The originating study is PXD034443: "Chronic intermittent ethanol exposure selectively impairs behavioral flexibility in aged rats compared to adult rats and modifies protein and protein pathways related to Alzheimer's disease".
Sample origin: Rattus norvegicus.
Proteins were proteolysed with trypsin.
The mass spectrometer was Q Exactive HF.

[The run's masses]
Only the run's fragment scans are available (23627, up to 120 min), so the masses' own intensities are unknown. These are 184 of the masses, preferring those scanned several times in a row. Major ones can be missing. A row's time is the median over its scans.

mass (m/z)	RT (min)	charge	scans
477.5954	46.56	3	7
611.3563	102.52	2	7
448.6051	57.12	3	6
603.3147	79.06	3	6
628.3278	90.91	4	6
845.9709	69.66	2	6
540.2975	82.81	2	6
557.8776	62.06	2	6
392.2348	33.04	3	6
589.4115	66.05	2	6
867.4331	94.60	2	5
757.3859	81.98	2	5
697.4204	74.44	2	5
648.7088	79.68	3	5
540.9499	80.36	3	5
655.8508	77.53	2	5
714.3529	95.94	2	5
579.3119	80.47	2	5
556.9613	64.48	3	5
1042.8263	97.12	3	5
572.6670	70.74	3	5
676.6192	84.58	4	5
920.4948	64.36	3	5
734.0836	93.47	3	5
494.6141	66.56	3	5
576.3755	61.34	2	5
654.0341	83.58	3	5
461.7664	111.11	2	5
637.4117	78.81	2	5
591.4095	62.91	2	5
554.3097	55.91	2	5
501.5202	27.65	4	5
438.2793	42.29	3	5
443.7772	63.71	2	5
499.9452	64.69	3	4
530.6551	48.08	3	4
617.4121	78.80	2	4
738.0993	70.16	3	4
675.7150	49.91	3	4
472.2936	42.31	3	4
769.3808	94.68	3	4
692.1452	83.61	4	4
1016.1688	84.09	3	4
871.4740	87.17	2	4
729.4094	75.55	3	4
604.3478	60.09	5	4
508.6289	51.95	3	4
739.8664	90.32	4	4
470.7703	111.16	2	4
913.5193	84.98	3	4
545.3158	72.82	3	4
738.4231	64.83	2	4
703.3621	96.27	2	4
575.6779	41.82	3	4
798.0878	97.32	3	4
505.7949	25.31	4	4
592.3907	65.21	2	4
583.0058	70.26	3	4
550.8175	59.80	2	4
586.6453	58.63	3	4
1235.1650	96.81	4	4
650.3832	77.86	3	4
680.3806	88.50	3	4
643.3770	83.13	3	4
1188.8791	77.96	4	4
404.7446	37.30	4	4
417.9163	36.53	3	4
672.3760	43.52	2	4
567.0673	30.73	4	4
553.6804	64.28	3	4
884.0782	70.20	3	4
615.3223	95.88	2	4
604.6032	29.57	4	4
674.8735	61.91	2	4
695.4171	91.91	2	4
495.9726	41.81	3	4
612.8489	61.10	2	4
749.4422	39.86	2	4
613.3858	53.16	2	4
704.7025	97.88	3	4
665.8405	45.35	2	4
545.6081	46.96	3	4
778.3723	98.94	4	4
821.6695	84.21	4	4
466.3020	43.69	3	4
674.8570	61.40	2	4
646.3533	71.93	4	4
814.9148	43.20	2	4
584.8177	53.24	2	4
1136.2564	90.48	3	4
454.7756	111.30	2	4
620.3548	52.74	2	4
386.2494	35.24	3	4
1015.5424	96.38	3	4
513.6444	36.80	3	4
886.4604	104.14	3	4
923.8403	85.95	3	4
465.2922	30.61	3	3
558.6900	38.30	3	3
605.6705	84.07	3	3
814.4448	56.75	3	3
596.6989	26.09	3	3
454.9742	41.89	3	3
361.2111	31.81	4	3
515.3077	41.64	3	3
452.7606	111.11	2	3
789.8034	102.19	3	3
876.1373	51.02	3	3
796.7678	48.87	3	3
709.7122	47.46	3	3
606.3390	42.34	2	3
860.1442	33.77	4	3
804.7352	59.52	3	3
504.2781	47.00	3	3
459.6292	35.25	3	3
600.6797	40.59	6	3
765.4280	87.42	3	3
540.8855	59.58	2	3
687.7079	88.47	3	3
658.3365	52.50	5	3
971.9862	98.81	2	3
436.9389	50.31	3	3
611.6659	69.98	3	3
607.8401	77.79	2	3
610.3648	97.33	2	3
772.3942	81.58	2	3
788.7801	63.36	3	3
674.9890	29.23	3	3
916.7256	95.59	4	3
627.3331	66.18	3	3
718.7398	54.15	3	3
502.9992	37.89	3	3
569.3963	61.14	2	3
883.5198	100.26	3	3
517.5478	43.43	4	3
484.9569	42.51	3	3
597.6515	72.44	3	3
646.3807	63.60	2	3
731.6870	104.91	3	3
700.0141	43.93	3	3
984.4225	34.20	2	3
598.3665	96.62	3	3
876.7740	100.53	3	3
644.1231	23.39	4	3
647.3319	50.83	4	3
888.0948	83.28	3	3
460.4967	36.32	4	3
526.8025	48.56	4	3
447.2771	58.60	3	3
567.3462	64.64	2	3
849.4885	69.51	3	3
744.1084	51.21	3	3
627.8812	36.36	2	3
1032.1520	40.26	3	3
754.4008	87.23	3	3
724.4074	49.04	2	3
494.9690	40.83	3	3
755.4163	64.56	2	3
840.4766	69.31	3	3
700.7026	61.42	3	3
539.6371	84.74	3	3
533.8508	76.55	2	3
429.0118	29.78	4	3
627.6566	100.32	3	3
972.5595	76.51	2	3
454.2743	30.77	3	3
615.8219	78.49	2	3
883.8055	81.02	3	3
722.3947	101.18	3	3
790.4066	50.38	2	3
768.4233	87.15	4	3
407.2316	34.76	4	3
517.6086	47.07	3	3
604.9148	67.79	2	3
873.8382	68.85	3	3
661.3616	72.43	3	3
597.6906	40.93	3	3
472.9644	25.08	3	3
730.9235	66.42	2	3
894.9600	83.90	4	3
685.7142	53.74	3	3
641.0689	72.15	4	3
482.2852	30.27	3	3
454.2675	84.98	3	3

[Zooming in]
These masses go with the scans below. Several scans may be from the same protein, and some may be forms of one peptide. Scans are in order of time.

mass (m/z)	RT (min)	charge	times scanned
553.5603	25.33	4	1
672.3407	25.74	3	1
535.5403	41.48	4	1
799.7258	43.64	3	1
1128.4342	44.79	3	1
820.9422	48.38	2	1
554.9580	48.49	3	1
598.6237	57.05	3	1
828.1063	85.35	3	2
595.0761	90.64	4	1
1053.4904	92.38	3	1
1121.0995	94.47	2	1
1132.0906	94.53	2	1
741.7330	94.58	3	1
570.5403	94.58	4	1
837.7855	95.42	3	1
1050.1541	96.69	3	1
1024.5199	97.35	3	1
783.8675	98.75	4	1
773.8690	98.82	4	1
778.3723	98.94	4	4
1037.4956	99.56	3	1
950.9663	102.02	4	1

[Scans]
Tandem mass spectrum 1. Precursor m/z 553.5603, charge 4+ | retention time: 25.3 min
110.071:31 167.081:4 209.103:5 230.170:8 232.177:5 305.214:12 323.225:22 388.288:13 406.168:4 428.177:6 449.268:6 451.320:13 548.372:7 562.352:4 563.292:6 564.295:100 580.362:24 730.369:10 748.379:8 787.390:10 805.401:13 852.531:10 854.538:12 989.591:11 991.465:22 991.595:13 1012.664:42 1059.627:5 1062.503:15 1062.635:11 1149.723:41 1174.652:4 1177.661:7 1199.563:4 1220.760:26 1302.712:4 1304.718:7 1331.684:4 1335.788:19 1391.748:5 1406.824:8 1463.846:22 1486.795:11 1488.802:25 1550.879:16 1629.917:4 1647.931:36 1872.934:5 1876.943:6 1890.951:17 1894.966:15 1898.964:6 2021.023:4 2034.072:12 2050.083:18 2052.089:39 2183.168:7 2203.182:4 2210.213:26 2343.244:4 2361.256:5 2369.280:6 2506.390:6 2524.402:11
Peak labels:
- 110.071: Imm-H
- 209.103: int. AH
- 305.214: intact tag
- 428.177: int. PSGAD
- 449.268: b2
- 451.320: y1
- 562.352: y2-H2O
- 564.295: b3
- 580.362: y2
- 730.369: b5-H2O
- 748.379: b5
- 787.390: b6-H2O
- 805.401: b6
- 991.465: b8
- 1012.664: y3
- 1062.503: b9
- 1149.723: y4
- 1199.563: b10
- 1220.760: y5
- 1335.788: y6
- 1406.824: y7
- 1463.846: y8
- 1550.879: y9
- 1629.917: y10-H2O
- 1647.931: y10
Peptide matches:
#1 (tmtpro)-GSDPSGADAHK(tmtpro)EK(tmtpro) | confident
Source protein: Erythrocyte membrane protein band 4.1-like 2 (Epb41l2, A0A0G2K162)

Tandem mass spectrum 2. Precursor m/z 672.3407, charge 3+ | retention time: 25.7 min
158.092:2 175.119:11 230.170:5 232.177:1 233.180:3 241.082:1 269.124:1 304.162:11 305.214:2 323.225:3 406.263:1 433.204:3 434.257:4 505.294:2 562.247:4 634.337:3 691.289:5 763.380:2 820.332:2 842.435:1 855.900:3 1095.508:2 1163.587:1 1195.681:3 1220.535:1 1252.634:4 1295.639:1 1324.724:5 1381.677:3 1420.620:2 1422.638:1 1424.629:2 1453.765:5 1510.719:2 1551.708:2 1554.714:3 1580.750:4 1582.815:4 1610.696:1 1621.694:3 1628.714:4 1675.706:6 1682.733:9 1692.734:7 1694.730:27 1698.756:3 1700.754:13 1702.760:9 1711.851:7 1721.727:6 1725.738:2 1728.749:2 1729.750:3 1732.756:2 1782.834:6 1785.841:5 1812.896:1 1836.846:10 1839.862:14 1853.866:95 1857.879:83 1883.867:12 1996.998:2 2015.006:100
Peak labels:
- 158.092: y1-NH3
- 175.119: y1
- 304.162: y2
- 305.214: intact tag
- 406.263: a1
- 433.204: y3
- 434.257: b1
- 505.294: b2
- 562.247: y4
- 634.337: b3
- 691.289: y5
- 763.380: b4
- 820.332: y6
- 1195.681: b5
- 1252.634: y7
- 1324.724: b6
- 1381.677: y8
- 1453.765: b7
- 1510.719: y9
- 1582.815: b8
- 1711.851: b9
- 2015.006: precursor
Peptide matches:
#1 (tmtpro)-EAEEK(tmtpro)EEEEER | probable
Source protein: SH3 domain-binding protein 5 (Sh3bp5, Q91Y80)

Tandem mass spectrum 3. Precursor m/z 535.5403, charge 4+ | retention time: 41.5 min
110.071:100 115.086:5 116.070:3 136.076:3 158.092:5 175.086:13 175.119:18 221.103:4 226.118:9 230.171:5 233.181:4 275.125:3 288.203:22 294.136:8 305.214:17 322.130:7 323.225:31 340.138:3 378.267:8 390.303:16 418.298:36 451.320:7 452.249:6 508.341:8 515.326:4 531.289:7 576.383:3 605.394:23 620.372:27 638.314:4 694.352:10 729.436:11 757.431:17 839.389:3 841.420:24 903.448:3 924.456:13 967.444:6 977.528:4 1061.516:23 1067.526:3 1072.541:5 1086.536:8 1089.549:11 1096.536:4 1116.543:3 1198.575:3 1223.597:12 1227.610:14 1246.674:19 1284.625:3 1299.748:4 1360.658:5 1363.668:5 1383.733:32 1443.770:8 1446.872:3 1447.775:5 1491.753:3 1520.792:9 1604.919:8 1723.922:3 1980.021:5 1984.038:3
Peak labels:
- 305.214: intact tag
- 451.320: y1
- 452.249: b1
- 508.341: y2
- 605.394: y3
- 638.314: b3
- 839.389: b6
- 903.448: b7-CH4SO
- 967.444: b7
Peptide matches:
#1 (tmtpro)-M(ox)ADSGGQPQLTQPGK(tmtpro) | probable
Source protein: Protein NDRG2 (Ndrg2, Q8VBU2)

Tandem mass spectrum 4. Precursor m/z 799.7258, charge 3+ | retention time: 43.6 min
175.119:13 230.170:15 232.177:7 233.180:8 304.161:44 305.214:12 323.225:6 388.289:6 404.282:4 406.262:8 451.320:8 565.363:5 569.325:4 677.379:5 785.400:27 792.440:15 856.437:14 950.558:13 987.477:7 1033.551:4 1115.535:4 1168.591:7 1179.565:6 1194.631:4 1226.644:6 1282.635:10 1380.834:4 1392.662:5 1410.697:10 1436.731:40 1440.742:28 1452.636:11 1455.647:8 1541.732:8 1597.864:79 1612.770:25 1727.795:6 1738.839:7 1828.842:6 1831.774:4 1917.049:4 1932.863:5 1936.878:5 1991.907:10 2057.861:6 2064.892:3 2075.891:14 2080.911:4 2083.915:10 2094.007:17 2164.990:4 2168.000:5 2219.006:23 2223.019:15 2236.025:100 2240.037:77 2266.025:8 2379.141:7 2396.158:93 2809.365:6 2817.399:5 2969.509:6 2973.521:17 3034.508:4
Peak labels:
- 175.119: y1
- 304.161: y2
- 305.214: intact tag
- 406.262: b1
- 569.325: b2
- 677.379: int. K(tmtpro)DE
- 785.400: b4
- 856.437: b5
- 987.477: b6
- 1115.535: b7
- 1168.591: y7
- 1282.635: y8
- 1410.697: y9
- 1541.732: y10
- 1612.770: y11
- 1727.795: y12
- 1828.842: y13
- 1991.907: y14
- 2094.007: b13
Peptide matches:
#1 (tmtpro)-TYTDAMQNYN(-nh3)GK(tmtpro)DER | possible
#2 (tmtpro)-TYTDAMQN(-nh3)YNGK(tmtpro)DER | unlikely
Source protein: Tetraspanin (Tspan7, A0A9K3Y7X8), if the peptide is right

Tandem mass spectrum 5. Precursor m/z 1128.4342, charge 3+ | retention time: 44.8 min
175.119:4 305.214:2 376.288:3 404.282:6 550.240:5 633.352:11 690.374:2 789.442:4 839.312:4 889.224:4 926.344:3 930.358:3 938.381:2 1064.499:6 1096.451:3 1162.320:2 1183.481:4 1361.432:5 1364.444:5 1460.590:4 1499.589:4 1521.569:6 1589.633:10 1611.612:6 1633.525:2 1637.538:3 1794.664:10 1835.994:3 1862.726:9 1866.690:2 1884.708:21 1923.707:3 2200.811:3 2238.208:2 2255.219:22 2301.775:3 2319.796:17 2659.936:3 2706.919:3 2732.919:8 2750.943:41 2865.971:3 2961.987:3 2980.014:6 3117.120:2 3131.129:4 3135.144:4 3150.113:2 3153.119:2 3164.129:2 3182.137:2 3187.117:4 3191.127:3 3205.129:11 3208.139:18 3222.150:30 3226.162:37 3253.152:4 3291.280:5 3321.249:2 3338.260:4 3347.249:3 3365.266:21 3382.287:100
Peak labels:
- 175.119: y1
- 305.214: intact tag
- 376.288: a1
- 404.282: b1
- 550.240: y4
- 633.352: b3
- 690.374: b4
- 789.442: b5
- 839.312: y6
- 938.381: y7
- 1064.499: b7
- 1096.451: y9
- 1183.481: y10
- 1460.590: y12
- 1499.589: b10
- 1589.633: y13
- 1794.664: b13
- 1866.690: y16-H2O
- 1884.708: y16
- 1923.707: b14
- 2200.811: b16
- 2301.775: y19-H2O
- 2319.796: y19
- 2732.919: y23-H2O
- 2750.943: y23
- 2865.971: y24
- 2961.987: y25-H2O
- 2980.014: y25
Peptide matches:
#1 (tmtpro)-VNDGVC(cam)DC(cam)C(cam)DGTDEYNSGTVC(cam)ENTC(cam)R with a sodium ion in place of a proton (+21.982 Da) (unlocalised) | probable
Source protein: Glucosidase 2 subunit beta (Prkcsh, F7EM53)

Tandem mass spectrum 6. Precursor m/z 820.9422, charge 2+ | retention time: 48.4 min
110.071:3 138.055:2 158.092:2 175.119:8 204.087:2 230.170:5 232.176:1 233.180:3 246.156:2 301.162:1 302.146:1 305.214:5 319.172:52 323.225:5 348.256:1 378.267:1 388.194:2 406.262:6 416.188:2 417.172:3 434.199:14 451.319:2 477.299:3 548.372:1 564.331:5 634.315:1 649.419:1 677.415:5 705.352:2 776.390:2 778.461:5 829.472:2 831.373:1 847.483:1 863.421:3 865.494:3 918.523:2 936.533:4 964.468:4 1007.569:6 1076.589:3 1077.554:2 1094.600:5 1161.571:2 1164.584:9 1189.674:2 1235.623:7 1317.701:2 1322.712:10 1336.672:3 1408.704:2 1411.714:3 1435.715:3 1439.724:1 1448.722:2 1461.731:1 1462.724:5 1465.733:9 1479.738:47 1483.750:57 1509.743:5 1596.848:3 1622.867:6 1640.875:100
Peak labels:
- 158.092: y1-NH3
- 175.119: y1
- 301.162: y3-H2O
- 302.146: y3-NH3
- 305.214: intact tag
- 319.172: y3
- 378.267: a1
- 406.262: b1
- 416.188: y4-H2O
- 417.172: y4-NH3
- 434.199: y4
- 477.299: b2
- 564.331: b3
- 634.315: y6
- 649.419: a4
- 677.415: b4
- 705.352: y7
- 776.390: y8
- 778.461: b5
- 847.483: b6-H2O
- 863.421: y9
- 865.494: b6
- 918.523: b7-H2O
- 936.533: b7
- 964.468: y10
- 1007.569: b8
- 1076.589: b9-H2O
- 1077.554: y11
- 1094.600: b9
- 1164.584: y12
- 1189.674: b10-H2O
- 1235.623: y13
- 1322.712: b11
- 1640.875: precursor
Peptide matches:
#1 (tmtpro)-TASLTSAASIDGSR | confident
Source protein: Protein NDRG2 (Ndrg2, Q8VBU2)

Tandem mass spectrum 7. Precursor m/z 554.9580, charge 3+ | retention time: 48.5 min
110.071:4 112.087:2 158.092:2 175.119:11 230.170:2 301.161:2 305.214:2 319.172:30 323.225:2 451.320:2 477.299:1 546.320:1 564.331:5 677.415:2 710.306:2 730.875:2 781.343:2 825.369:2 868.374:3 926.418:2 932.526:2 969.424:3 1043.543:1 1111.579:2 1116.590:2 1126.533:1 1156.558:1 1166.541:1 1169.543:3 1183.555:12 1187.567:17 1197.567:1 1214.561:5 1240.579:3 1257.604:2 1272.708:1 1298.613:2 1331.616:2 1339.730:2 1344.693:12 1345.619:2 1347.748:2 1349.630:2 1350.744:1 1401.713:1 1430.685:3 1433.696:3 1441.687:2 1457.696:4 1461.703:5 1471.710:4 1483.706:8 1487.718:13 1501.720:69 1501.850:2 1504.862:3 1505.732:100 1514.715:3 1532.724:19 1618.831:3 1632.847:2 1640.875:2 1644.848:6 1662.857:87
Relative to scan 6, this peptide measures about 21.98 Da heavier. The peaks in common include that scan's b2, b3, b4, y1 and y3. Shifted by that mass: that scan's b11 to 1344.693, y13 to 1257.604.
Peak labels:
- 112.087: Imm-R-NH3
- 158.092: y1-NH3
- 175.119: y1
- 301.161: y3-H2O
- 305.214: intact tag
- 319.172: y3
- 477.299: b2
- 546.320: b3-H2O
- 564.331: b3
- 677.415: b4
- 710.306: y7-NH3
- 781.343: y8-NH3
- 868.374: y9-NH3
- 969.424: y10-NH3
- 1169.543: y12-NH3
- 1240.579: y13-NH3
- 1257.604: y13
- 1344.693: b11
- 1401.713: b12
- 1662.857: precursor
Peptide matches:
#1 (tmtpro)-TASLTSAASIDGSR + a sodium ion in place of a proton (+21.982 Da) (site open) | probable
Source protein: Protein NDRG2 (Ndrg2, Q8VBU2)

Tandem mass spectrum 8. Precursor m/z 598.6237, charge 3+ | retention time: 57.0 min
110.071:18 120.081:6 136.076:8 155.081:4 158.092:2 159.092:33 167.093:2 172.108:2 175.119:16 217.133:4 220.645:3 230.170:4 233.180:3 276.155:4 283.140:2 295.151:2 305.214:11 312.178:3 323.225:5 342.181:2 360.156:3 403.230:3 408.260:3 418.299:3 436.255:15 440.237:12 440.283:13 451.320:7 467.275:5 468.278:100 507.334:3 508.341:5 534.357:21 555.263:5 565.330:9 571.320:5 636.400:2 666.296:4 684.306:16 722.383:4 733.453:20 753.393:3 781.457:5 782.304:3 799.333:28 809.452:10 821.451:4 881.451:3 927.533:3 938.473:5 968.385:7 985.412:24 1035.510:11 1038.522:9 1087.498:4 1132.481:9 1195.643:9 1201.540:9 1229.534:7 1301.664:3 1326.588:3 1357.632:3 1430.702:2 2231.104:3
Peak labels:
- 110.071: Imm-H
- 120.081: Imm-F
- 136.076: Imm-Y
- 158.092: y1-NH3
- 159.092: Imm-W
- 175.119: y1
- 295.151: y2-NH3
- 305.214: intact tag
- 312.178: y2
- 342.181: int. PPF
- 440.237: y3
- 440.283: a1
- 468.278: b1
- 555.263: y4
- 565.330: b2
- 666.296: y5-H2O
- 684.306: y5
- 781.457: a4
- 782.304: y6-NH3
- 799.333: y6
- 809.452: b4
- 968.385: y7-NH3
- 985.412: y7
- 1132.481: y8
- 1229.534: y9
- 1326.588: y10
Peptide matches:
#1 (tmtpro)-YPPFWDEDQHR | confident
Source protein: Calcium/calmodulin-dependent protein kinase type II subunit alpha (Camk2a, P11275) (or a close relative)

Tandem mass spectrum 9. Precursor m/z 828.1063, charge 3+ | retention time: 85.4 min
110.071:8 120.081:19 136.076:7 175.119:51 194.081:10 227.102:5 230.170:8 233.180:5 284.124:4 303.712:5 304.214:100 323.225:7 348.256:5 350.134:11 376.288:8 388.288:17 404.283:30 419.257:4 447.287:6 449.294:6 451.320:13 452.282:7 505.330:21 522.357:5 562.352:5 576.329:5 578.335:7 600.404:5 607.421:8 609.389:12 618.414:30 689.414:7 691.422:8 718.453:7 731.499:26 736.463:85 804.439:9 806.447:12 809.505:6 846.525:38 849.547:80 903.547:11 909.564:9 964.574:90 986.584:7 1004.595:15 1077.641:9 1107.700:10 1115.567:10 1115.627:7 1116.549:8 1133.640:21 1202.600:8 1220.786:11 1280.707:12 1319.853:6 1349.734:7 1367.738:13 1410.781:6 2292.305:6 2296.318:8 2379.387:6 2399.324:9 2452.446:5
Peak labels:
- 120.081: Imm-F
- 175.119: y1
- 304.214: y2++
- 376.288: a1
- 404.283: b1
- 505.330: b2
- 562.352: int. EK(tmtpro)
- 600.404: b3-H2O
- 607.421: y2
- 618.414: b3
- 718.453: y3-H2O
- 731.499: b4
- 736.463: y3
- 846.525: b5
- 849.547: y4
- 903.547: b6
- 964.574: y5
- 986.584: b7-H2O
- 1004.595: b7
- 1115.567: y6
- 1115.627: b8-H2O
- 1133.640: b8
- 1202.600: y7
- 1280.707: b9
- 1349.734: b10-H2O
- 1367.738: b10
Peptide matches:
#1 (tmtpro)-VTLLDGTEFSC(triox)DLEK(tmtpro)R | probable
Source protein: Erythrocyte membrane protein band 4.1-like 2 (Epb41l2, A0A0G2K162)

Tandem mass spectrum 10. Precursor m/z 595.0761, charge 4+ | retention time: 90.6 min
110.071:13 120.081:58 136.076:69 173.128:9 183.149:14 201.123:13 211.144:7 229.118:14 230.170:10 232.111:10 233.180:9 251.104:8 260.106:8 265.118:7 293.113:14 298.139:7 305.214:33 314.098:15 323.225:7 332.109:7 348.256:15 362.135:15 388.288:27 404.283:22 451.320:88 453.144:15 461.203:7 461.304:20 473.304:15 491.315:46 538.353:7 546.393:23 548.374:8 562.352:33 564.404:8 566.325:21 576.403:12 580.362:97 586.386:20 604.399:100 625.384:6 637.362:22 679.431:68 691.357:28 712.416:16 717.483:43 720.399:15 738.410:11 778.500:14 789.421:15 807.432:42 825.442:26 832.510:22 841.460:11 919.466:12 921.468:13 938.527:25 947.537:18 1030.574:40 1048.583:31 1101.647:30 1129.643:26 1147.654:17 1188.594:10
Peak labels:
- 136.076: Imm-Y
- 173.128: int. SL-CO
- 201.123: int. SL
- 229.118: int. LD
- 232.111: int. C(cam)V-CO
- 260.106: int. C(cam)V
- 265.118: int. YE-CO
- 293.113: int. YE
- 305.214: intact tag
- 314.098: int. DDT-H2O
- 332.109: int. DDT
- 404.283: b1
- 451.320: y1
- 453.144: int. YEC(cam)
- 473.304: b2-H2O
- 491.315: b2
- 562.352: y2-H2O
- 576.403: a3
- 580.362: y2
- 586.386: b3-H2O
- 604.399: b3
- 679.431: y3
- 717.483: b4
- 778.500: y4
- 832.510: b5
- 938.527: y5
- 947.537: b6
- 1030.574: b7-H2O
- 1048.583: b7
- 1129.643: b8-H2O
- 1147.654: b8
Peptide matches:
#1 (tmtpro)-VSLLDDTVYEC(cam)VVEK(tmtpro) | confident
Source protein: Protein 4.1 (Epb41, A6ISR5)

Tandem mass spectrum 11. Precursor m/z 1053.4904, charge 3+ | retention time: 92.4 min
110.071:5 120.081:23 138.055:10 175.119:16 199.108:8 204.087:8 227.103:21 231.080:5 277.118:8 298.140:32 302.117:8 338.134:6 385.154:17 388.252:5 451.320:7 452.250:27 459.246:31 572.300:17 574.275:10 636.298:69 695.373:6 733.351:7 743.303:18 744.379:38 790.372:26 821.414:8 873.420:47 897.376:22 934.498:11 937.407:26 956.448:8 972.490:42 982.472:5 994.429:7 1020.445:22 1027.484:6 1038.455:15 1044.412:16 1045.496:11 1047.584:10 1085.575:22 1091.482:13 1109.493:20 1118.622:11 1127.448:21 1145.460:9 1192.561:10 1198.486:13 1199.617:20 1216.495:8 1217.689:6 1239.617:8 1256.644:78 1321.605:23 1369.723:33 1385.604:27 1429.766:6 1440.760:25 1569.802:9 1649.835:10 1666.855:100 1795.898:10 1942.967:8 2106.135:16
Peak labels:
- 110.071: Imm-H
- 120.081: Imm-F
- 175.119: y1
- 199.108: int. EP-CO
- 227.103: int. EP
- 277.118: int. FE
- 298.140: int. PEA
- 302.117: int. PGM(ox)
- 459.246: y3
- 574.275: y4
- 743.303: b3
- 744.379: y6
- 873.420: y7
- 897.376: b5
- 972.490: y8
- 1044.412: b6
- 1085.575: y9
- 1127.448: b7-H2O
- 1145.460: b7
- 1198.486: b8-H2O
- 1199.617: y10
- 1216.495: b8
- 1239.617: y11-NH3
- 1256.644: y11
- 1369.723: y12
- 1440.760: y13
- 1569.802: y14
- 1649.835: y15-NH3
- 1666.855: y15
- 1795.898: y16
- 1942.967: y17
Peptide matches:
#1 (tmtpro)-M(diox)C(cam)DPGM(ox)TAFEPEALGNLVEGLDFHR | likely
#2 (tmtpro)-M(diox)C(cam)DP(ox)GMTAFEPEALGNLVEGLDFHR | unlikely
Source protein: Calcium/calmodulin-dependent protein kinase type II subunit alpha (Camk2a, P11275)

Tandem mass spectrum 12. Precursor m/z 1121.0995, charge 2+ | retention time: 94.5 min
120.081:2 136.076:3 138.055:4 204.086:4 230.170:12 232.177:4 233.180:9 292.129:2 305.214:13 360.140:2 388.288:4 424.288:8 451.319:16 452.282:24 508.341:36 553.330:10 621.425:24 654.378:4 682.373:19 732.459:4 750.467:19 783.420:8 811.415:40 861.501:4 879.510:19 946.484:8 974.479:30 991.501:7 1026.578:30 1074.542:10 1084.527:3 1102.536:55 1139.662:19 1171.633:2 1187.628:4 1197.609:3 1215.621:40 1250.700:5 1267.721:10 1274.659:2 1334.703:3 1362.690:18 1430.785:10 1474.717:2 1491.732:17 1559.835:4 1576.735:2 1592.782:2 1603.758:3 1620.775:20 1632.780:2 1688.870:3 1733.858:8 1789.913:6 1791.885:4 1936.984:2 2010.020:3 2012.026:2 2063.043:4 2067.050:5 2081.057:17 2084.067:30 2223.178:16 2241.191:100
Peak labels:
- 120.081: Imm-F
- 136.076: Imm-Y
- 292.129: int. YQ
- 305.214: intact tag
- 360.140: int. TEE
- 424.288: a1
- 451.319: y1
- 452.282: b1
- 508.341: y2
- 553.330: b2
- 621.425: y3
- 654.378: a3
- 682.373: b3
- 732.459: y4-H2O
- 750.467: y4
- 783.420: a4
- 811.415: b4
- 861.501: y5-H2O
- 879.510: y5
- 946.484: a5
- 974.479: b5
- 1026.578: y6
- 1074.542: a6
- 1084.527: b6-H2O
- 1102.536: b6
- 1139.662: y7
- 1187.628: a7
- 1197.609: b7-H2O
- 1215.621: b7
- 1250.700: y8-NH3
- 1267.721: y8
- 1334.703: a8
- 1362.690: b8
- 1430.785: y9
- 1474.717: b9-NH3
- 1491.732: b9
- 1559.835: y10
- 1592.782: a10
- 1603.758: b10-NH3
- 1620.775: b10
- 1688.870: y11
- 1733.858: b11
- 1789.913: y12
- 2241.191: precursor
Peptide matches:
#1 (tmtpro)-FTEEYQLFEELGK(tmtpro) | confident
Source protein: Calcium/calmodulin-dependent protein kinase type II subunit alpha (Camk2a, P11275)

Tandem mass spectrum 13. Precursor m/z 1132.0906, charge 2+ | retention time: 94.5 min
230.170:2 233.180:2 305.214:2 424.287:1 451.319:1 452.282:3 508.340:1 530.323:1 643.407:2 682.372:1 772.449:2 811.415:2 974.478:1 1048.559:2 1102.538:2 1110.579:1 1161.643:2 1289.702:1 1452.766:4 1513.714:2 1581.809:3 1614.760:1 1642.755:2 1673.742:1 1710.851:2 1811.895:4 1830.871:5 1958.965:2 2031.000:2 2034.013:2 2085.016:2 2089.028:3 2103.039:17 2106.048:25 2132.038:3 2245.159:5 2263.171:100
Against scan 12, the neutral mass is about 21.98 Da heavier. Recurring here: scan 12's b1, b3, b4, b5, b6, y1 and y2. Moved by the same mass: that scan's b9 to 1513.714, b10 to 1642.755, y6 to 1048.559, y7 to 1161.643, y8 to 1289.702.
Peak labels:
- 305.214: intact tag
- 424.287: a1
- 451.319: y1
- 452.282: b1
- 508.340: y2
- 682.372: b3
- 811.415: b4
- 974.478: b5
- 1048.559: y6
- 1102.538: b6
- 1161.643: y7
- 1289.702: y8
- 1452.766: y9
- 1513.714: b9
- 1581.809: y10
- 1614.760: a10
- 1642.755: b10
- 1710.851: y11
- 1811.895: y12
- 2263.171: precursor
Peptide matches:
#1 (tmtpro)-FTEEYQLFEELGK(tmtpro) plus a sodium ion in place of a proton (+21.982 Da), site not determined | probable
Source protein: Calcium/calmodulin-dependent protein kinase type II subunit alpha (Camk2a, P11275)

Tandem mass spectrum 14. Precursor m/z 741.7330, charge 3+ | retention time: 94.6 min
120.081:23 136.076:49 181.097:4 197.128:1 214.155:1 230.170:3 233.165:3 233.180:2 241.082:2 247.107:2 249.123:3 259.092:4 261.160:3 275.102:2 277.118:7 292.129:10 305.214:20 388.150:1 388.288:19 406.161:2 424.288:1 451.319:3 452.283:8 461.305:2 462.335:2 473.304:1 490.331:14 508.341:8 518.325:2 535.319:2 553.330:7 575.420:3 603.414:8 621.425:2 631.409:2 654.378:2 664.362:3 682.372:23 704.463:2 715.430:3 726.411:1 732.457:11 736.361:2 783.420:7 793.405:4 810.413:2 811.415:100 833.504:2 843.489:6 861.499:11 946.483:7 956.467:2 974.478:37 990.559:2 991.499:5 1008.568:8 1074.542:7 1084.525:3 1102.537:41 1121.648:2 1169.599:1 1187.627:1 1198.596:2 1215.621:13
Relative to scan 12, the neutral mass is about 18.01 Da lighter. The peaks in common include that scan's b3, b4, b5, b6, b7, y1, y2 and y3. Moved by the same mass: scan 12's y4 to 732.457, y5 to 861.499, y6 to 1008.568, y7 to 1121.648.
Peak labels:
- 120.081: Imm-F
- 136.076: Imm-Y
- 233.165: int. LF-CO
- 241.082: int. EE(-h2o)
- 249.123: int. FE-CO
- 259.092: int. EE
- 261.160: int. LF
- 277.118: int. FE
- 292.129: int. YQ
- 305.214: intact tag
- 388.150: int. FEE(-h2o)
- 424.288: a1
- 451.319: y1
- 452.283: b1
- 490.331: y2-H2O
- 508.341: y2
- 535.319: b2-H2O
- 553.330: b2
- 603.414: y3-H2O
- 621.425: y3
- 654.378: a3
- 664.362: b3-H2O
- 682.372: b3
- 715.430: y4-NH3
- 732.457: y4
- 783.420: a4
- 793.405: b4-H2O
- 811.415: b4
- 843.489: y5-H2O
- 861.499: y5
- 946.483: a5
- 956.467: b5-H2O
- 974.478: b5
- 990.559: y6-H2O
- 1008.568: y6
- 1074.542: a6
- 1084.525: b6-H2O
- 1102.537: b6
- 1121.648: y7
- 1187.627: a7
- 1198.596: b7-NH3
- 1215.621: b7
Peptide matches:
#1 (tmtpro)-FTEEYQLFEE(-h2o)LGK(tmtpro) | likely
Source protein: Calcium/calmodulin-dependent protein kinase type II subunit alpha (Camk2a, P11275), if the peptide is right

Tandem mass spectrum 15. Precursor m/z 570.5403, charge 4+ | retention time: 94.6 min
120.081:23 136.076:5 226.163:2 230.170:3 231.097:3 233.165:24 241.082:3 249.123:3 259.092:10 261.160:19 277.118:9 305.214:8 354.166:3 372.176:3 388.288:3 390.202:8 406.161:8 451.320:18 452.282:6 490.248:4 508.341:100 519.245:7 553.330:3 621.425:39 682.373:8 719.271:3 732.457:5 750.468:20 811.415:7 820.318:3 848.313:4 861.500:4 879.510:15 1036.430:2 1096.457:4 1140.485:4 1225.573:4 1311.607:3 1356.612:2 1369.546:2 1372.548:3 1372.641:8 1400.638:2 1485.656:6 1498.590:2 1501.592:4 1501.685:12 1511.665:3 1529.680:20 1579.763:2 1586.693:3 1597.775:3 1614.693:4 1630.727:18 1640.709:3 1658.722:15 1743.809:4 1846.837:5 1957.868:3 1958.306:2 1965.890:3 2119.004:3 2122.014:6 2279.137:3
Compared with scan 12, this peptide measures about 37.95 Da heavier. The peaks in common include scan 12's b1, b2, b3, y1, y2, y3, y4 and y5. Moved by the same mass: that scan's b6 to 1140.485, b8 to 1400.638, b9 to 1529.680, b10 to 1658.722, y10 to 1597.775.
Peak labels:
- 120.081: Imm-F
- 136.076: Imm-Y
- 226.163: y1++
- 231.097: int. TE
- 233.165: int. LF-CO
- 241.082: int. EE-H2O
- 249.123: int. FE-CO
- 259.092: int. EE
- 261.160: int. LF
- 277.118: int. FE
- 305.214: intact tag
- 354.166: int. EEL-H2O
- 372.176: int. EEL
- 390.202: int. LFE
- 406.161: int. FEE
- 451.320: y1
- 452.282: b1
- 508.341: y2
- 519.245: int. LFEE
- 553.330: b2
- 621.425: y3
- 682.373: b3
- 732.457: y4-H2O
- 750.468: y4
- 861.500: y5-H2O
- 879.510: y5
- 1140.485: b6
- 1372.641: a8
- 1400.638: b8
- 1501.685: a9
- 1511.665: b9-H2O
- 1529.680: b9
- 1579.763: y10-H2O
- 1597.775: y10
- 1630.727: a10
- 1640.709: b10-H2O
- 1658.722: b10
- 2279.137: precursor
Peptide matches:
#1 (tmtpro)-FTEEYQLFEELGK(tmtpro) with a calcium ion in place of two protons (+37.947 Da) (unlocalised) | probable
Source protein: Calcium/calmodulin-dependent protein kinase type II subunit alpha (Camk2a, P11275)

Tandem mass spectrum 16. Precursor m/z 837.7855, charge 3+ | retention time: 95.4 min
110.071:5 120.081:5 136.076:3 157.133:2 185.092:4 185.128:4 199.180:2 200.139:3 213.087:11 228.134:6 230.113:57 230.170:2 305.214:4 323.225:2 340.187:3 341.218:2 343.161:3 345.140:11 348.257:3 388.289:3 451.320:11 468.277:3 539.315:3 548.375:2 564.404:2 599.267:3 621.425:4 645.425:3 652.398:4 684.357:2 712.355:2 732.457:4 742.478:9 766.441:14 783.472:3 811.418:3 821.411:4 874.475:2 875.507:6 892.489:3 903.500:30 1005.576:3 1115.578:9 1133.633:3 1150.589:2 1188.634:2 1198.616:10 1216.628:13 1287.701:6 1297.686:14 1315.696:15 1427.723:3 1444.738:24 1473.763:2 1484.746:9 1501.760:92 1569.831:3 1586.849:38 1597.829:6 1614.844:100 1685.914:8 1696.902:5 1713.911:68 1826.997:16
Peak labels:
- 110.071: Imm-H
- 136.076: Imm-Y
- 157.133: int. AL-CO
- 185.128: int. AL
- 200.139: int. LN-CO
- 213.087: y2-NH3
- 228.134: int. LN
- 230.113: y2
- 305.214: intact tag
- 341.218: int. LIN
- 343.161: int. NID
- 345.140: y3
- 468.277: b1
- 539.315: b2
- 599.267: int. PDTVEG
- 652.398: b3
- 766.441: b4
- 875.507: a5
- 903.500: b5
- 1115.578: b7
- 1188.634: a8
- 1198.616: b8-H2O
- 1216.628: b8
- 1287.701: a9
- 1297.686: b9-H2O
- 1315.696: b9
- 1427.723: b10-NH3
- 1444.738: b10
- 1473.763: a11
- 1484.746: b11-NH3
- 1501.760: b11
- 1586.849: a12
- 1597.829: b12-NH3
- 1614.844: b12
- 1685.914: a13
- 1713.911: b13
- 1826.997: b14
Peptide matches:
#1 (tmtpro)-YALNHPDTVEGLVLINIDPN | confident
Source protein: Protein NDRG2 (Ndrg2, Q8VBU2)

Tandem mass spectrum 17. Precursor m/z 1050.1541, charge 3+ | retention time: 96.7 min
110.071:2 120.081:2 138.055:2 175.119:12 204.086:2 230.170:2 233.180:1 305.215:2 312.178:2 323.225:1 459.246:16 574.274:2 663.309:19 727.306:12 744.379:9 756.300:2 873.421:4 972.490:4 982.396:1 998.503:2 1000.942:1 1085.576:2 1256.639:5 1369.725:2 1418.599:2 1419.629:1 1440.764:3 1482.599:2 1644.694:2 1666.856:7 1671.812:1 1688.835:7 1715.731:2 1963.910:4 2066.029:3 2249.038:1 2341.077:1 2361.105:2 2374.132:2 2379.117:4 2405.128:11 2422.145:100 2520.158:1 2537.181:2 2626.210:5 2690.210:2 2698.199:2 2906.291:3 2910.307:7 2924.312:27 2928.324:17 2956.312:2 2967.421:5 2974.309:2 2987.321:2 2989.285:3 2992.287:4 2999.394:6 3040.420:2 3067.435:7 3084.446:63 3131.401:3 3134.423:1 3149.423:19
Peak labels:
- 110.071: Imm-H
- 120.081: Imm-F
- 175.119: y1
- 305.215: intact tag
- 312.178: y2
- 459.246: y3
- 574.274: y4
- 663.309: b3-CH4SO
- 727.306: b3
- 744.379: y6
- 873.421: y7
- 972.490: y8
- 1085.576: y9
- 1256.639: y11
- 1369.725: y12
- 1418.599: b10-CH4SO
- 1440.764: y13
- 1482.599: b10
- 1644.694: b12-CH4SO
- 1666.856: y15
- 1715.731: b13-CH4SO
- 2341.077: b19-CH4SO
- 2405.128: y22-NH3
- 2422.145: y22
- 2520.158: y23-NH3
- 2537.181: y23
- 2626.210: b22-CH4SO
- 2690.210: b22
- 2956.312: b24-H2O
Peptide matches:
#1 (tmtpro)-M(ox)C(cam)DPGMTAFEPEALGNLVEGLDFHR with a sodium ion in place of a proton (+21.982 Da) (unlocalised) | probable
Source protein: Calcium/calmodulin-dependent protein kinase type II subunit alpha (Camk2a, P11275)

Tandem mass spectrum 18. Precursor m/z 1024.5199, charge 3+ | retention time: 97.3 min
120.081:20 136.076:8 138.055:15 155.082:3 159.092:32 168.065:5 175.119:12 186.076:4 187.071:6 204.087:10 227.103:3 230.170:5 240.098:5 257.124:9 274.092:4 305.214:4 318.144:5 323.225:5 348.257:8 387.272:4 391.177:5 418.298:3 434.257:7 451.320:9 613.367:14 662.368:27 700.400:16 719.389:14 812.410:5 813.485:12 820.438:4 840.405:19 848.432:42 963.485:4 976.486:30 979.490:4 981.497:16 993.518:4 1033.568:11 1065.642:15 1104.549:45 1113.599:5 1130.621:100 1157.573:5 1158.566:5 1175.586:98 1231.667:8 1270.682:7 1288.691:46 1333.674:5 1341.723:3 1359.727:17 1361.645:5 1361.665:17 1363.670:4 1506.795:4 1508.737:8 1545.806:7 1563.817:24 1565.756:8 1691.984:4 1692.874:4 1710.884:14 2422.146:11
Peak labels:
- 120.081: Imm-F
- 136.076: Imm-Y
- 155.082: int. PG
- 159.092: Imm-W
- 175.119: y1
- 187.071: int. EG
- 227.103: int. PE
- 257.124: int. QQ
- 305.214: intact tag
- 318.144: int. PGY
- 387.272: y3
- 391.177: int. WFG
- 434.257: b1
- 613.367: y5
- 662.368: b3
- 700.400: y6
- 719.389: b4
- 813.485: y7
- 820.438: a5
- 848.432: b5
- 976.486: b6
- 1033.568: y9
- 1104.549: b7
- 1113.599: y10-NH3
- 1130.621: y10
- 1157.573: b8-H2O
- 1158.566: b8-NH3
- 1175.586: b8
- 1231.667: y11
- 1270.682: y12-H2O
- 1288.691: y12
- 1333.674: a9
- 1341.723: y13-H2O
- 1359.727: y13
- 1361.665: b9
- 1506.795: y14
- 1508.737: b10
- 1545.806: y15-H2O
- 1563.817: y15
- 1565.756: b11
- 1692.874: y16-H2O
- 1710.884: y16
Peptide matches:
#1 (tmtpro)-EVEGEQQAWFGFAGTPGYLSPEVLR | confident
Source protein: Calcium/calmodulin-dependent protein kinase type II subunit alpha (Camk2a, P11275)

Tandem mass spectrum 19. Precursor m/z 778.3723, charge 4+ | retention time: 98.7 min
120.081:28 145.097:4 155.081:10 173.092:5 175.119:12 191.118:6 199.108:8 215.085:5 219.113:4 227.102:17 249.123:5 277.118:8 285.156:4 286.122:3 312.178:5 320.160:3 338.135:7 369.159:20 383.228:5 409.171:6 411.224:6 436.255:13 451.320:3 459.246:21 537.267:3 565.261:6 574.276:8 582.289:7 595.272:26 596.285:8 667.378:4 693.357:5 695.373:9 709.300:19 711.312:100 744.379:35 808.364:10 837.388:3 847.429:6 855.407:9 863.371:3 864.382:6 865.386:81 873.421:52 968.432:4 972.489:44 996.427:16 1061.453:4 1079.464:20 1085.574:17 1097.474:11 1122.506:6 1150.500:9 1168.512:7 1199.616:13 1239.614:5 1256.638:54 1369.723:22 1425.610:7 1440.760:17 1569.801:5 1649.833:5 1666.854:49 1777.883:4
Against scan 17, this peptide measures about 37.98 Da lighter. The peaks in common include scan 17's y6, y7, y8, y9, y11, y12, y13 and y15.
Peak labels:
- 120.081: Imm-F
- 145.097: int. TA-CO
- 155.081: int. PG
- 173.092: int. TA
- 175.119: y1
- 191.118: int. AF-CO
- 199.108: int. EP-CO
- 219.113: int. AF
- 227.102: int. EP
- 249.123: int. FE-CO
- 277.118: int. FE
- 285.156: int. LGN
- 286.122: int. PGM
- 312.178: y2
- 320.160: int. TAF
- 411.224: int. PEAL
- 436.255: b1
- 459.246: y3
- 574.276: y4
- 582.289: int. PEALGN
- 596.285: b2
- 711.312: b3
- 744.379: y6
- 808.364: b4
- 837.388: a5
- 855.407: y7-H2O
- 865.386: b5
- 873.421: y7
- 968.432: a6
- 972.489: y8
- 996.427: b6
- 1079.464: b7-H2O
- 1085.574: y9
- 1097.474: b7
- 1150.500: b8-H2O
- 1168.512: b8
- 1199.616: y10
- 1239.614: y11-NH3
- 1256.638: y11
- 1369.723: y12
- 1440.760: y13
- 1569.801: y14
- 1649.833: y15-NH3
- 1666.854: y15
- 1777.883: y16-H2O
Peptide matches:
#1 (tmtpro)-MC(cam)DPGMTAFEPEALGNLVEGLDFHR | confident
Source protein: Calcium/calmodulin-dependent protein kinase type II subunit alpha (Camk2a, P11275)

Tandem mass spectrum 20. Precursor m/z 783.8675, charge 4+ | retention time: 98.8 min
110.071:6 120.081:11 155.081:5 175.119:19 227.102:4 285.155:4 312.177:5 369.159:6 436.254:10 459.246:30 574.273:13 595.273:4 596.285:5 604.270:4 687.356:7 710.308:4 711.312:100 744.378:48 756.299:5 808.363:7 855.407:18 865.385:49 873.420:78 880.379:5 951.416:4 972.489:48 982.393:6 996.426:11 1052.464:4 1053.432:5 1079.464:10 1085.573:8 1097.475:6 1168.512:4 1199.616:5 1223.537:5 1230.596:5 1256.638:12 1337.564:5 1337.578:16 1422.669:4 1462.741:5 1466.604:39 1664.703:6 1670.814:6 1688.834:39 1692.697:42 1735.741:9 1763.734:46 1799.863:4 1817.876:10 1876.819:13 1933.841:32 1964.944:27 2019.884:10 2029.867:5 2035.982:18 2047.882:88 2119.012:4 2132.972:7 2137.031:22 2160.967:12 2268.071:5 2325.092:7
Compared with scan 17, the neutral mass is about 16.00 Da lighter. Shared peaks include that scan's y2, y3, y4, y6, y7, y8, y9 and y11. Shifted by that mass: that scan's b3 to 711.312.
Peak labels:
- 110.071: Imm-H
- 120.081: Imm-F
- 155.081: int. PG
- 175.119: y1
- 227.102: int. EP
- 285.155: int. LGN
- 312.177: y2
- 436.254: b1
- 459.246: y3
- 574.273: y4
- 596.285: b2
- 604.270: int. PE(na)ALGN
- 687.356: y5
- 711.312: b3
- 744.378: y6
- 808.363: b4
- 855.407: y7-H2O
- 865.385: b5
- 873.420: y7
- 972.489: y8
- 996.426: b6
- 1079.464: b7-H2O
- 1085.573: y9
- 1097.475: b7
- 1168.512: b8
- 1199.616: y10
- 1256.638: y11
- 1664.703: a12
- 1670.814: y15-H2O
- 1688.834: y15
- 1692.697: b12
- 1735.741: a13
- 1763.734: b13
- 1799.863: y16-H2O
- 1817.876: y16
- 1876.819: b14
- 1933.841: b15
- 1964.944: y17
- 2019.884: a16
- 2029.867: b16-H2O
- 2035.982: y18
- 2047.882: b16
- 2119.012: y19-H2O
- 2132.972: a17
- 2137.031: y19
- 2160.967: b17
- 2268.071: y20
- 2325.092: y21
Peptide matches:
#1 (tmtpro)-MC(cam)DPGMTAFEPEALGNLVEGLDFHR with a sodium ion in place of a proton (+21.982 Da); the site is not settled | probable
Source protein: Calcium/calmodulin-dependent protein kinase type II subunit alpha (Camk2a, P11275)

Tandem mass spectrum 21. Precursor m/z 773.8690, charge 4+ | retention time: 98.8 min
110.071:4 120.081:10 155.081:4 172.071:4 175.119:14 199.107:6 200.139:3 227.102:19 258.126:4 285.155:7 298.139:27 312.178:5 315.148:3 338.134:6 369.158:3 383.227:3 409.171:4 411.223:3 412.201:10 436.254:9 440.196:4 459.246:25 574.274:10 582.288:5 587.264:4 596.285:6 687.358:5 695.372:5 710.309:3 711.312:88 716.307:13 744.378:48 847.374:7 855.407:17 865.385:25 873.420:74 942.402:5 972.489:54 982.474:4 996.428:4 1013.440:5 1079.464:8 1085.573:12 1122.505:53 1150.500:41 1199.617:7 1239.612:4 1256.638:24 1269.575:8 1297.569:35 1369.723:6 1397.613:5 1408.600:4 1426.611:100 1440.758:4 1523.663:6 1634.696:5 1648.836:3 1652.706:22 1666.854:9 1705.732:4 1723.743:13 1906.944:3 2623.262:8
Against scan 19, this peptide measures about 18.01 Da lighter. Recurring here: scan 19's y7, y8, y9, y10, y11, y12, y13 and y15. Shifted by that mass: scan 19's b7 to 1079.464, b8 to 1150.500.
Peak labels:
- 110.071: Imm-H
- 120.081: Imm-F
- 155.081: int. PG
- 172.071: int. GN
- 175.119: y1
- 199.107: int. EP-CO
- 227.102: int. EP
- 285.155: int. LGN
- 298.139: int. PEA
- 312.178: y2
- 369.158: int. PGMT(-h2o)
- 411.223: int. PEAL
- 436.254: b1
- 440.196: int. PGMT(-h2o)A
- 459.246: y3
- 574.274: y4
- 582.288: int. PEALGN
- 587.264: int. PGMT(-h2o)AF
- 596.285: b2
- 687.358: y5
- 711.312: b3
- 744.378: y6
- 847.374: b5-H2O
- 855.407: y7-H2O
- 865.385: b5
- 873.420: y7
- 972.489: y8
- 996.428: b6
- 1079.464: b7
- 1085.573: y9
- 1122.505: a8
- 1150.500: b8
- 1199.617: y10
- 1239.612: y11-NH3
- 1256.638: y11
- 1269.575: a9
- 1297.569: b9
- 1369.723: y12
- 1408.600: b10-H2O
- 1426.611: b10
- 1440.758: y13
- 1523.663: b11
- 1634.696: b12-H2O
- 1648.836: y15-H2O
- 1652.706: b12
- 1666.854: y15
- 1705.732: b13-H2O
- 1723.743: b13
Peptide matches:
#1 (tmtpro)-MC(cam)DPGMT(-h2o)AFEPEALGNLVEGLDFHR | likely
#2 (tmtpro)-MC(cam)DPGMTAFE(-h2o)PEALGNLVEGLDFHR | unlikely
Source protein: Calcium/calmodulin-dependent protein kinase type II subunit alpha (Camk2a, P11275)

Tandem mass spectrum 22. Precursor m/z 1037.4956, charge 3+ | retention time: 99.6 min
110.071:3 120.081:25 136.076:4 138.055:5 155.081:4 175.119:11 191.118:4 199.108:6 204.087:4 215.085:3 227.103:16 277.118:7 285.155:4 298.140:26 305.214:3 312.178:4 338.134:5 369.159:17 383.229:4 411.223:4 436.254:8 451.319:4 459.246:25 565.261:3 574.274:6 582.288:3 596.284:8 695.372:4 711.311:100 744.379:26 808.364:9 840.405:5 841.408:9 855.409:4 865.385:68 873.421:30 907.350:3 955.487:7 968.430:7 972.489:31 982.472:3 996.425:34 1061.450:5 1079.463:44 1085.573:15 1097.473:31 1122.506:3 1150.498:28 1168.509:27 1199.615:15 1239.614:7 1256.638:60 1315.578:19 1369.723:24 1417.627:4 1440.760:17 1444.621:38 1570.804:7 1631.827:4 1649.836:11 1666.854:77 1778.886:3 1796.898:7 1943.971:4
Same neutral mass as scan 19, at another charge. Shared peaks include that scan's y7, y8, y9, y10, y11, y12, y13 and y15.
Peak labels:
- 110.071: Imm-H
- 120.081: Imm-F
- 155.081: int. PG
- 175.119: y1
- 199.108: int. EP-CO
- 227.103: int. EP
- 277.118: int. FE
- 285.155: int. LGN
- 298.140: int. PEA
- 305.214: intact tag
- 312.178: y2
- 411.223: int. PEAL
- 436.254: b1
- 459.246: y3
- 574.274: y4
- 582.288: int. PEALGN
- 596.284: b2
- 711.311: b3
- 744.379: y6
- 808.364: b4
- 855.409: y7-H2O
- 865.385: b5
- 873.421: y7
- 968.430: a6
- 972.489: y8
- 996.425: b6
- 1079.463: b7-H2O
- 1085.573: y9
- 1097.473: b7
- 1150.498: b8-H2O
- 1168.509: b8
- 1199.615: y10
- 1239.614: y11-NH3
- 1256.638: y11
- 1315.578: b9
- 1369.723: y12
- 1440.760: y13
- 1444.621: b10
- 1649.836: y15-NH3
- 1666.854: y15
Peptide matches:
#1 (tmtpro)-MC(cam)DPGMTAFEPEALGNLVEGLDFHR | confident
Source protein: Calcium/calmodulin-dependent protein kinase type II subunit alpha (Camk2a, P11275)

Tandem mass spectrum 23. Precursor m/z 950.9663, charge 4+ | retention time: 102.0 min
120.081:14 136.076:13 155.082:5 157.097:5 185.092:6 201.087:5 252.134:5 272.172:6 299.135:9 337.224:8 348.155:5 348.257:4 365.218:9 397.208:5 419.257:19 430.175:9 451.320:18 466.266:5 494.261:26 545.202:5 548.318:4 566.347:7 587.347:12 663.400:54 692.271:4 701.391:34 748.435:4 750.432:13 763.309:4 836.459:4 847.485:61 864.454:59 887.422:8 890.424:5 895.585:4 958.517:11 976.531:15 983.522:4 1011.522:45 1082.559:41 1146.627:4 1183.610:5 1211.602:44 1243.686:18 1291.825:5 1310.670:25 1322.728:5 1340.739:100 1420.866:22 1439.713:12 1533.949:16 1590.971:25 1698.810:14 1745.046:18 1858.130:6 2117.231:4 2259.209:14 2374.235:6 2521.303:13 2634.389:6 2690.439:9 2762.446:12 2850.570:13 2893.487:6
Peak labels:
- 120.081: Imm-F
- 136.076: Imm-Y
- 155.082: int. PG
- 157.097: int. PS-CO
- 185.092: int. PS
- 201.087: int. AE
- 252.134: int. PPG
- 299.135: int. PSN
- 348.155: int. FAE
- 365.218: int. PPGI
- 397.208: int. PGIE
- 419.257: b1
- 430.175: int. PSNM
- 451.320: y1
- 494.261: int. PPGIE
- 566.347: y2
- 587.347: b3
- 663.400: y3
- 701.391: b4
- 750.432: y4
- 836.459: a5
- 847.485: y5
- 864.454: b5
- 958.517: y6-H2O
- 976.531: y6
- 983.522: a6
- 1011.522: b6
- 1082.559: b7
- 1146.627: y8
- 1183.610: a8
- 1211.602: b8
- 1243.686: y9
- 1310.670: b9
- 1322.728: y10-H2O
- 1340.739: y10
- 1439.713: b10
- 1698.810: b12
Peptide matches:
#1 (tmtpro)-NPANYFAEVEQMAFDPSNMPPGIEPSPDK(tmtpro) | confident
Source protein: Catalase (Cat, P04762)

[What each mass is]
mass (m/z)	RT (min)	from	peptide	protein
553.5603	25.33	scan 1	(tmtpro)-GSDPSGADAHK(tmtpro)EK(tmtpro)	Epb41l2
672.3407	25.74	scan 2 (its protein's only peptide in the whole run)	(tmtpro)-EAEEK(tmtpro)EEEEER	Sh3bp5 (rests on one peptide)
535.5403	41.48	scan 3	(tmtpro)-M(ox)ADSGGQPQLTQPGK(tmtpro)	Ndrg2
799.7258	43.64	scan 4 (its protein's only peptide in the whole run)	(tmtpro)-TYTDAMQNYN(-nh3)GK(tmtpro)DER (uncertain)	Tspan7, if the peptide is right (rests on one peptide)
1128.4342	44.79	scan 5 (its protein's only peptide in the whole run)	(tmtpro)-VNDGVC(cam)DC(cam)C(cam)DGTDEYNSGTVC(cam)ENTC(cam)R with a sodium ion in place of a proton (+21.982 Da) (unlocalised)	Prkcsh (rests on one peptide)
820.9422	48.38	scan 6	(tmtpro)-TASLTSAASIDGSR	Ndrg2
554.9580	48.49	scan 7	(tmtpro)-TASLTSAASIDGSR plus a sodium ion in place of a proton (+21.982 Da), site not determined	Ndrg2
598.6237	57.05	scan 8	(tmtpro)-YPPFWDEDQHR	Camk2a (or a close relative)
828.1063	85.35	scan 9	(tmtpro)-VTLLDGTEFSC(triox)DLEK(tmtpro)R	Epb41l2
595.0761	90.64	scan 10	(tmtpro)-VSLLDDTVYEC(cam)VVEK(tmtpro)	Epb41
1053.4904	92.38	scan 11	(tmtpro)-M(diox)C(cam)DPGM(ox)TAFEPEALGNLVEGLDFHR (site uncertain)	Camk2a
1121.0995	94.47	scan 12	(tmtpro)-FTEEYQLFEELGK(tmtpro)	Camk2a
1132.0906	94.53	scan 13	(tmtpro)-FTEEYQLFEELGK(tmtpro) plus a sodium ion in place of a proton (+21.982 Da), site not determined	Camk2a
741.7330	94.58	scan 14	(tmtpro)-FTEEYQLFEE(-h2o)LGK(tmtpro) (uncertain)	Camk2a, if the peptide is right
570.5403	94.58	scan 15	(tmtpro)-FTEEYQLFEELGK(tmtpro) with a calcium ion in place of two protons (+37.947 Da); the site is not settled	Camk2a
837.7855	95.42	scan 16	(tmtpro)-YALNHPDTVEGLVLINIDPN	Ndrg2
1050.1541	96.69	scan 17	(tmtpro)-M(ox)C(cam)DPGMTAFEPEALGNLVEGLDFHR and a sodium ion in place of a proton (+21.982 Da), position not fixed by the fragments	Camk2a
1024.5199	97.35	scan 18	(tmtpro)-EVEGEQQAWFGFAGTPGYLSPEVLR	Camk2a
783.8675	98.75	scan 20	(tmtpro)-MC(cam)DPGMTAFEPEALGNLVEGLDFHR plus a sodium ion in place of a proton (+21.982 Da), site not determined	Camk2a
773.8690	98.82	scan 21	(tmtpro)-MC(cam)DPGMT(-h2o)AFEPEALGNLVEGLDFHR (site uncertain)	Camk2a
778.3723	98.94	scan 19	(tmtpro)-MC(cam)DPGMTAFEPEALGNLVEGLDFHR	Camk2a
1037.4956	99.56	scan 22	(tmtpro)-MC(cam)DPGMTAFEPEALGNLVEGLDFHR	Camk2a
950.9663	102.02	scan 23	(tmtpro)-NPANYFAEVEQMAFDPSNMPPGIEPSPDK(tmtpro)	Cat

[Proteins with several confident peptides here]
- Scans 1 and 9: 2 peptides of Erythrocyte membrane protein band 4.1-like 2 (Epb41l2, A0A0G2K162). These scans cover residues 14-26 and 217-232 of its 1048 residues.
- Scans 3, 6, 7 and 16: 3 peptides of Protein NDRG2 (Ndrg2, Q8VBU2). These scans cover residues 155-174, 288-302 and 330-343 of its 371 residues.
- Scans 8, 11, 12, 13, 15, 17, 18, 19, 20, 21 and 22: 4 peptides of Calcium/calmodulin-dependent protein kinase type II subunit alpha (Camk2a, P11275). These scans cover residues 9-21, 162-186, 210-220 and 372-396 of its 478 residues. 1 of the peptides could also come from a close relative. Scan 14 may belong here too.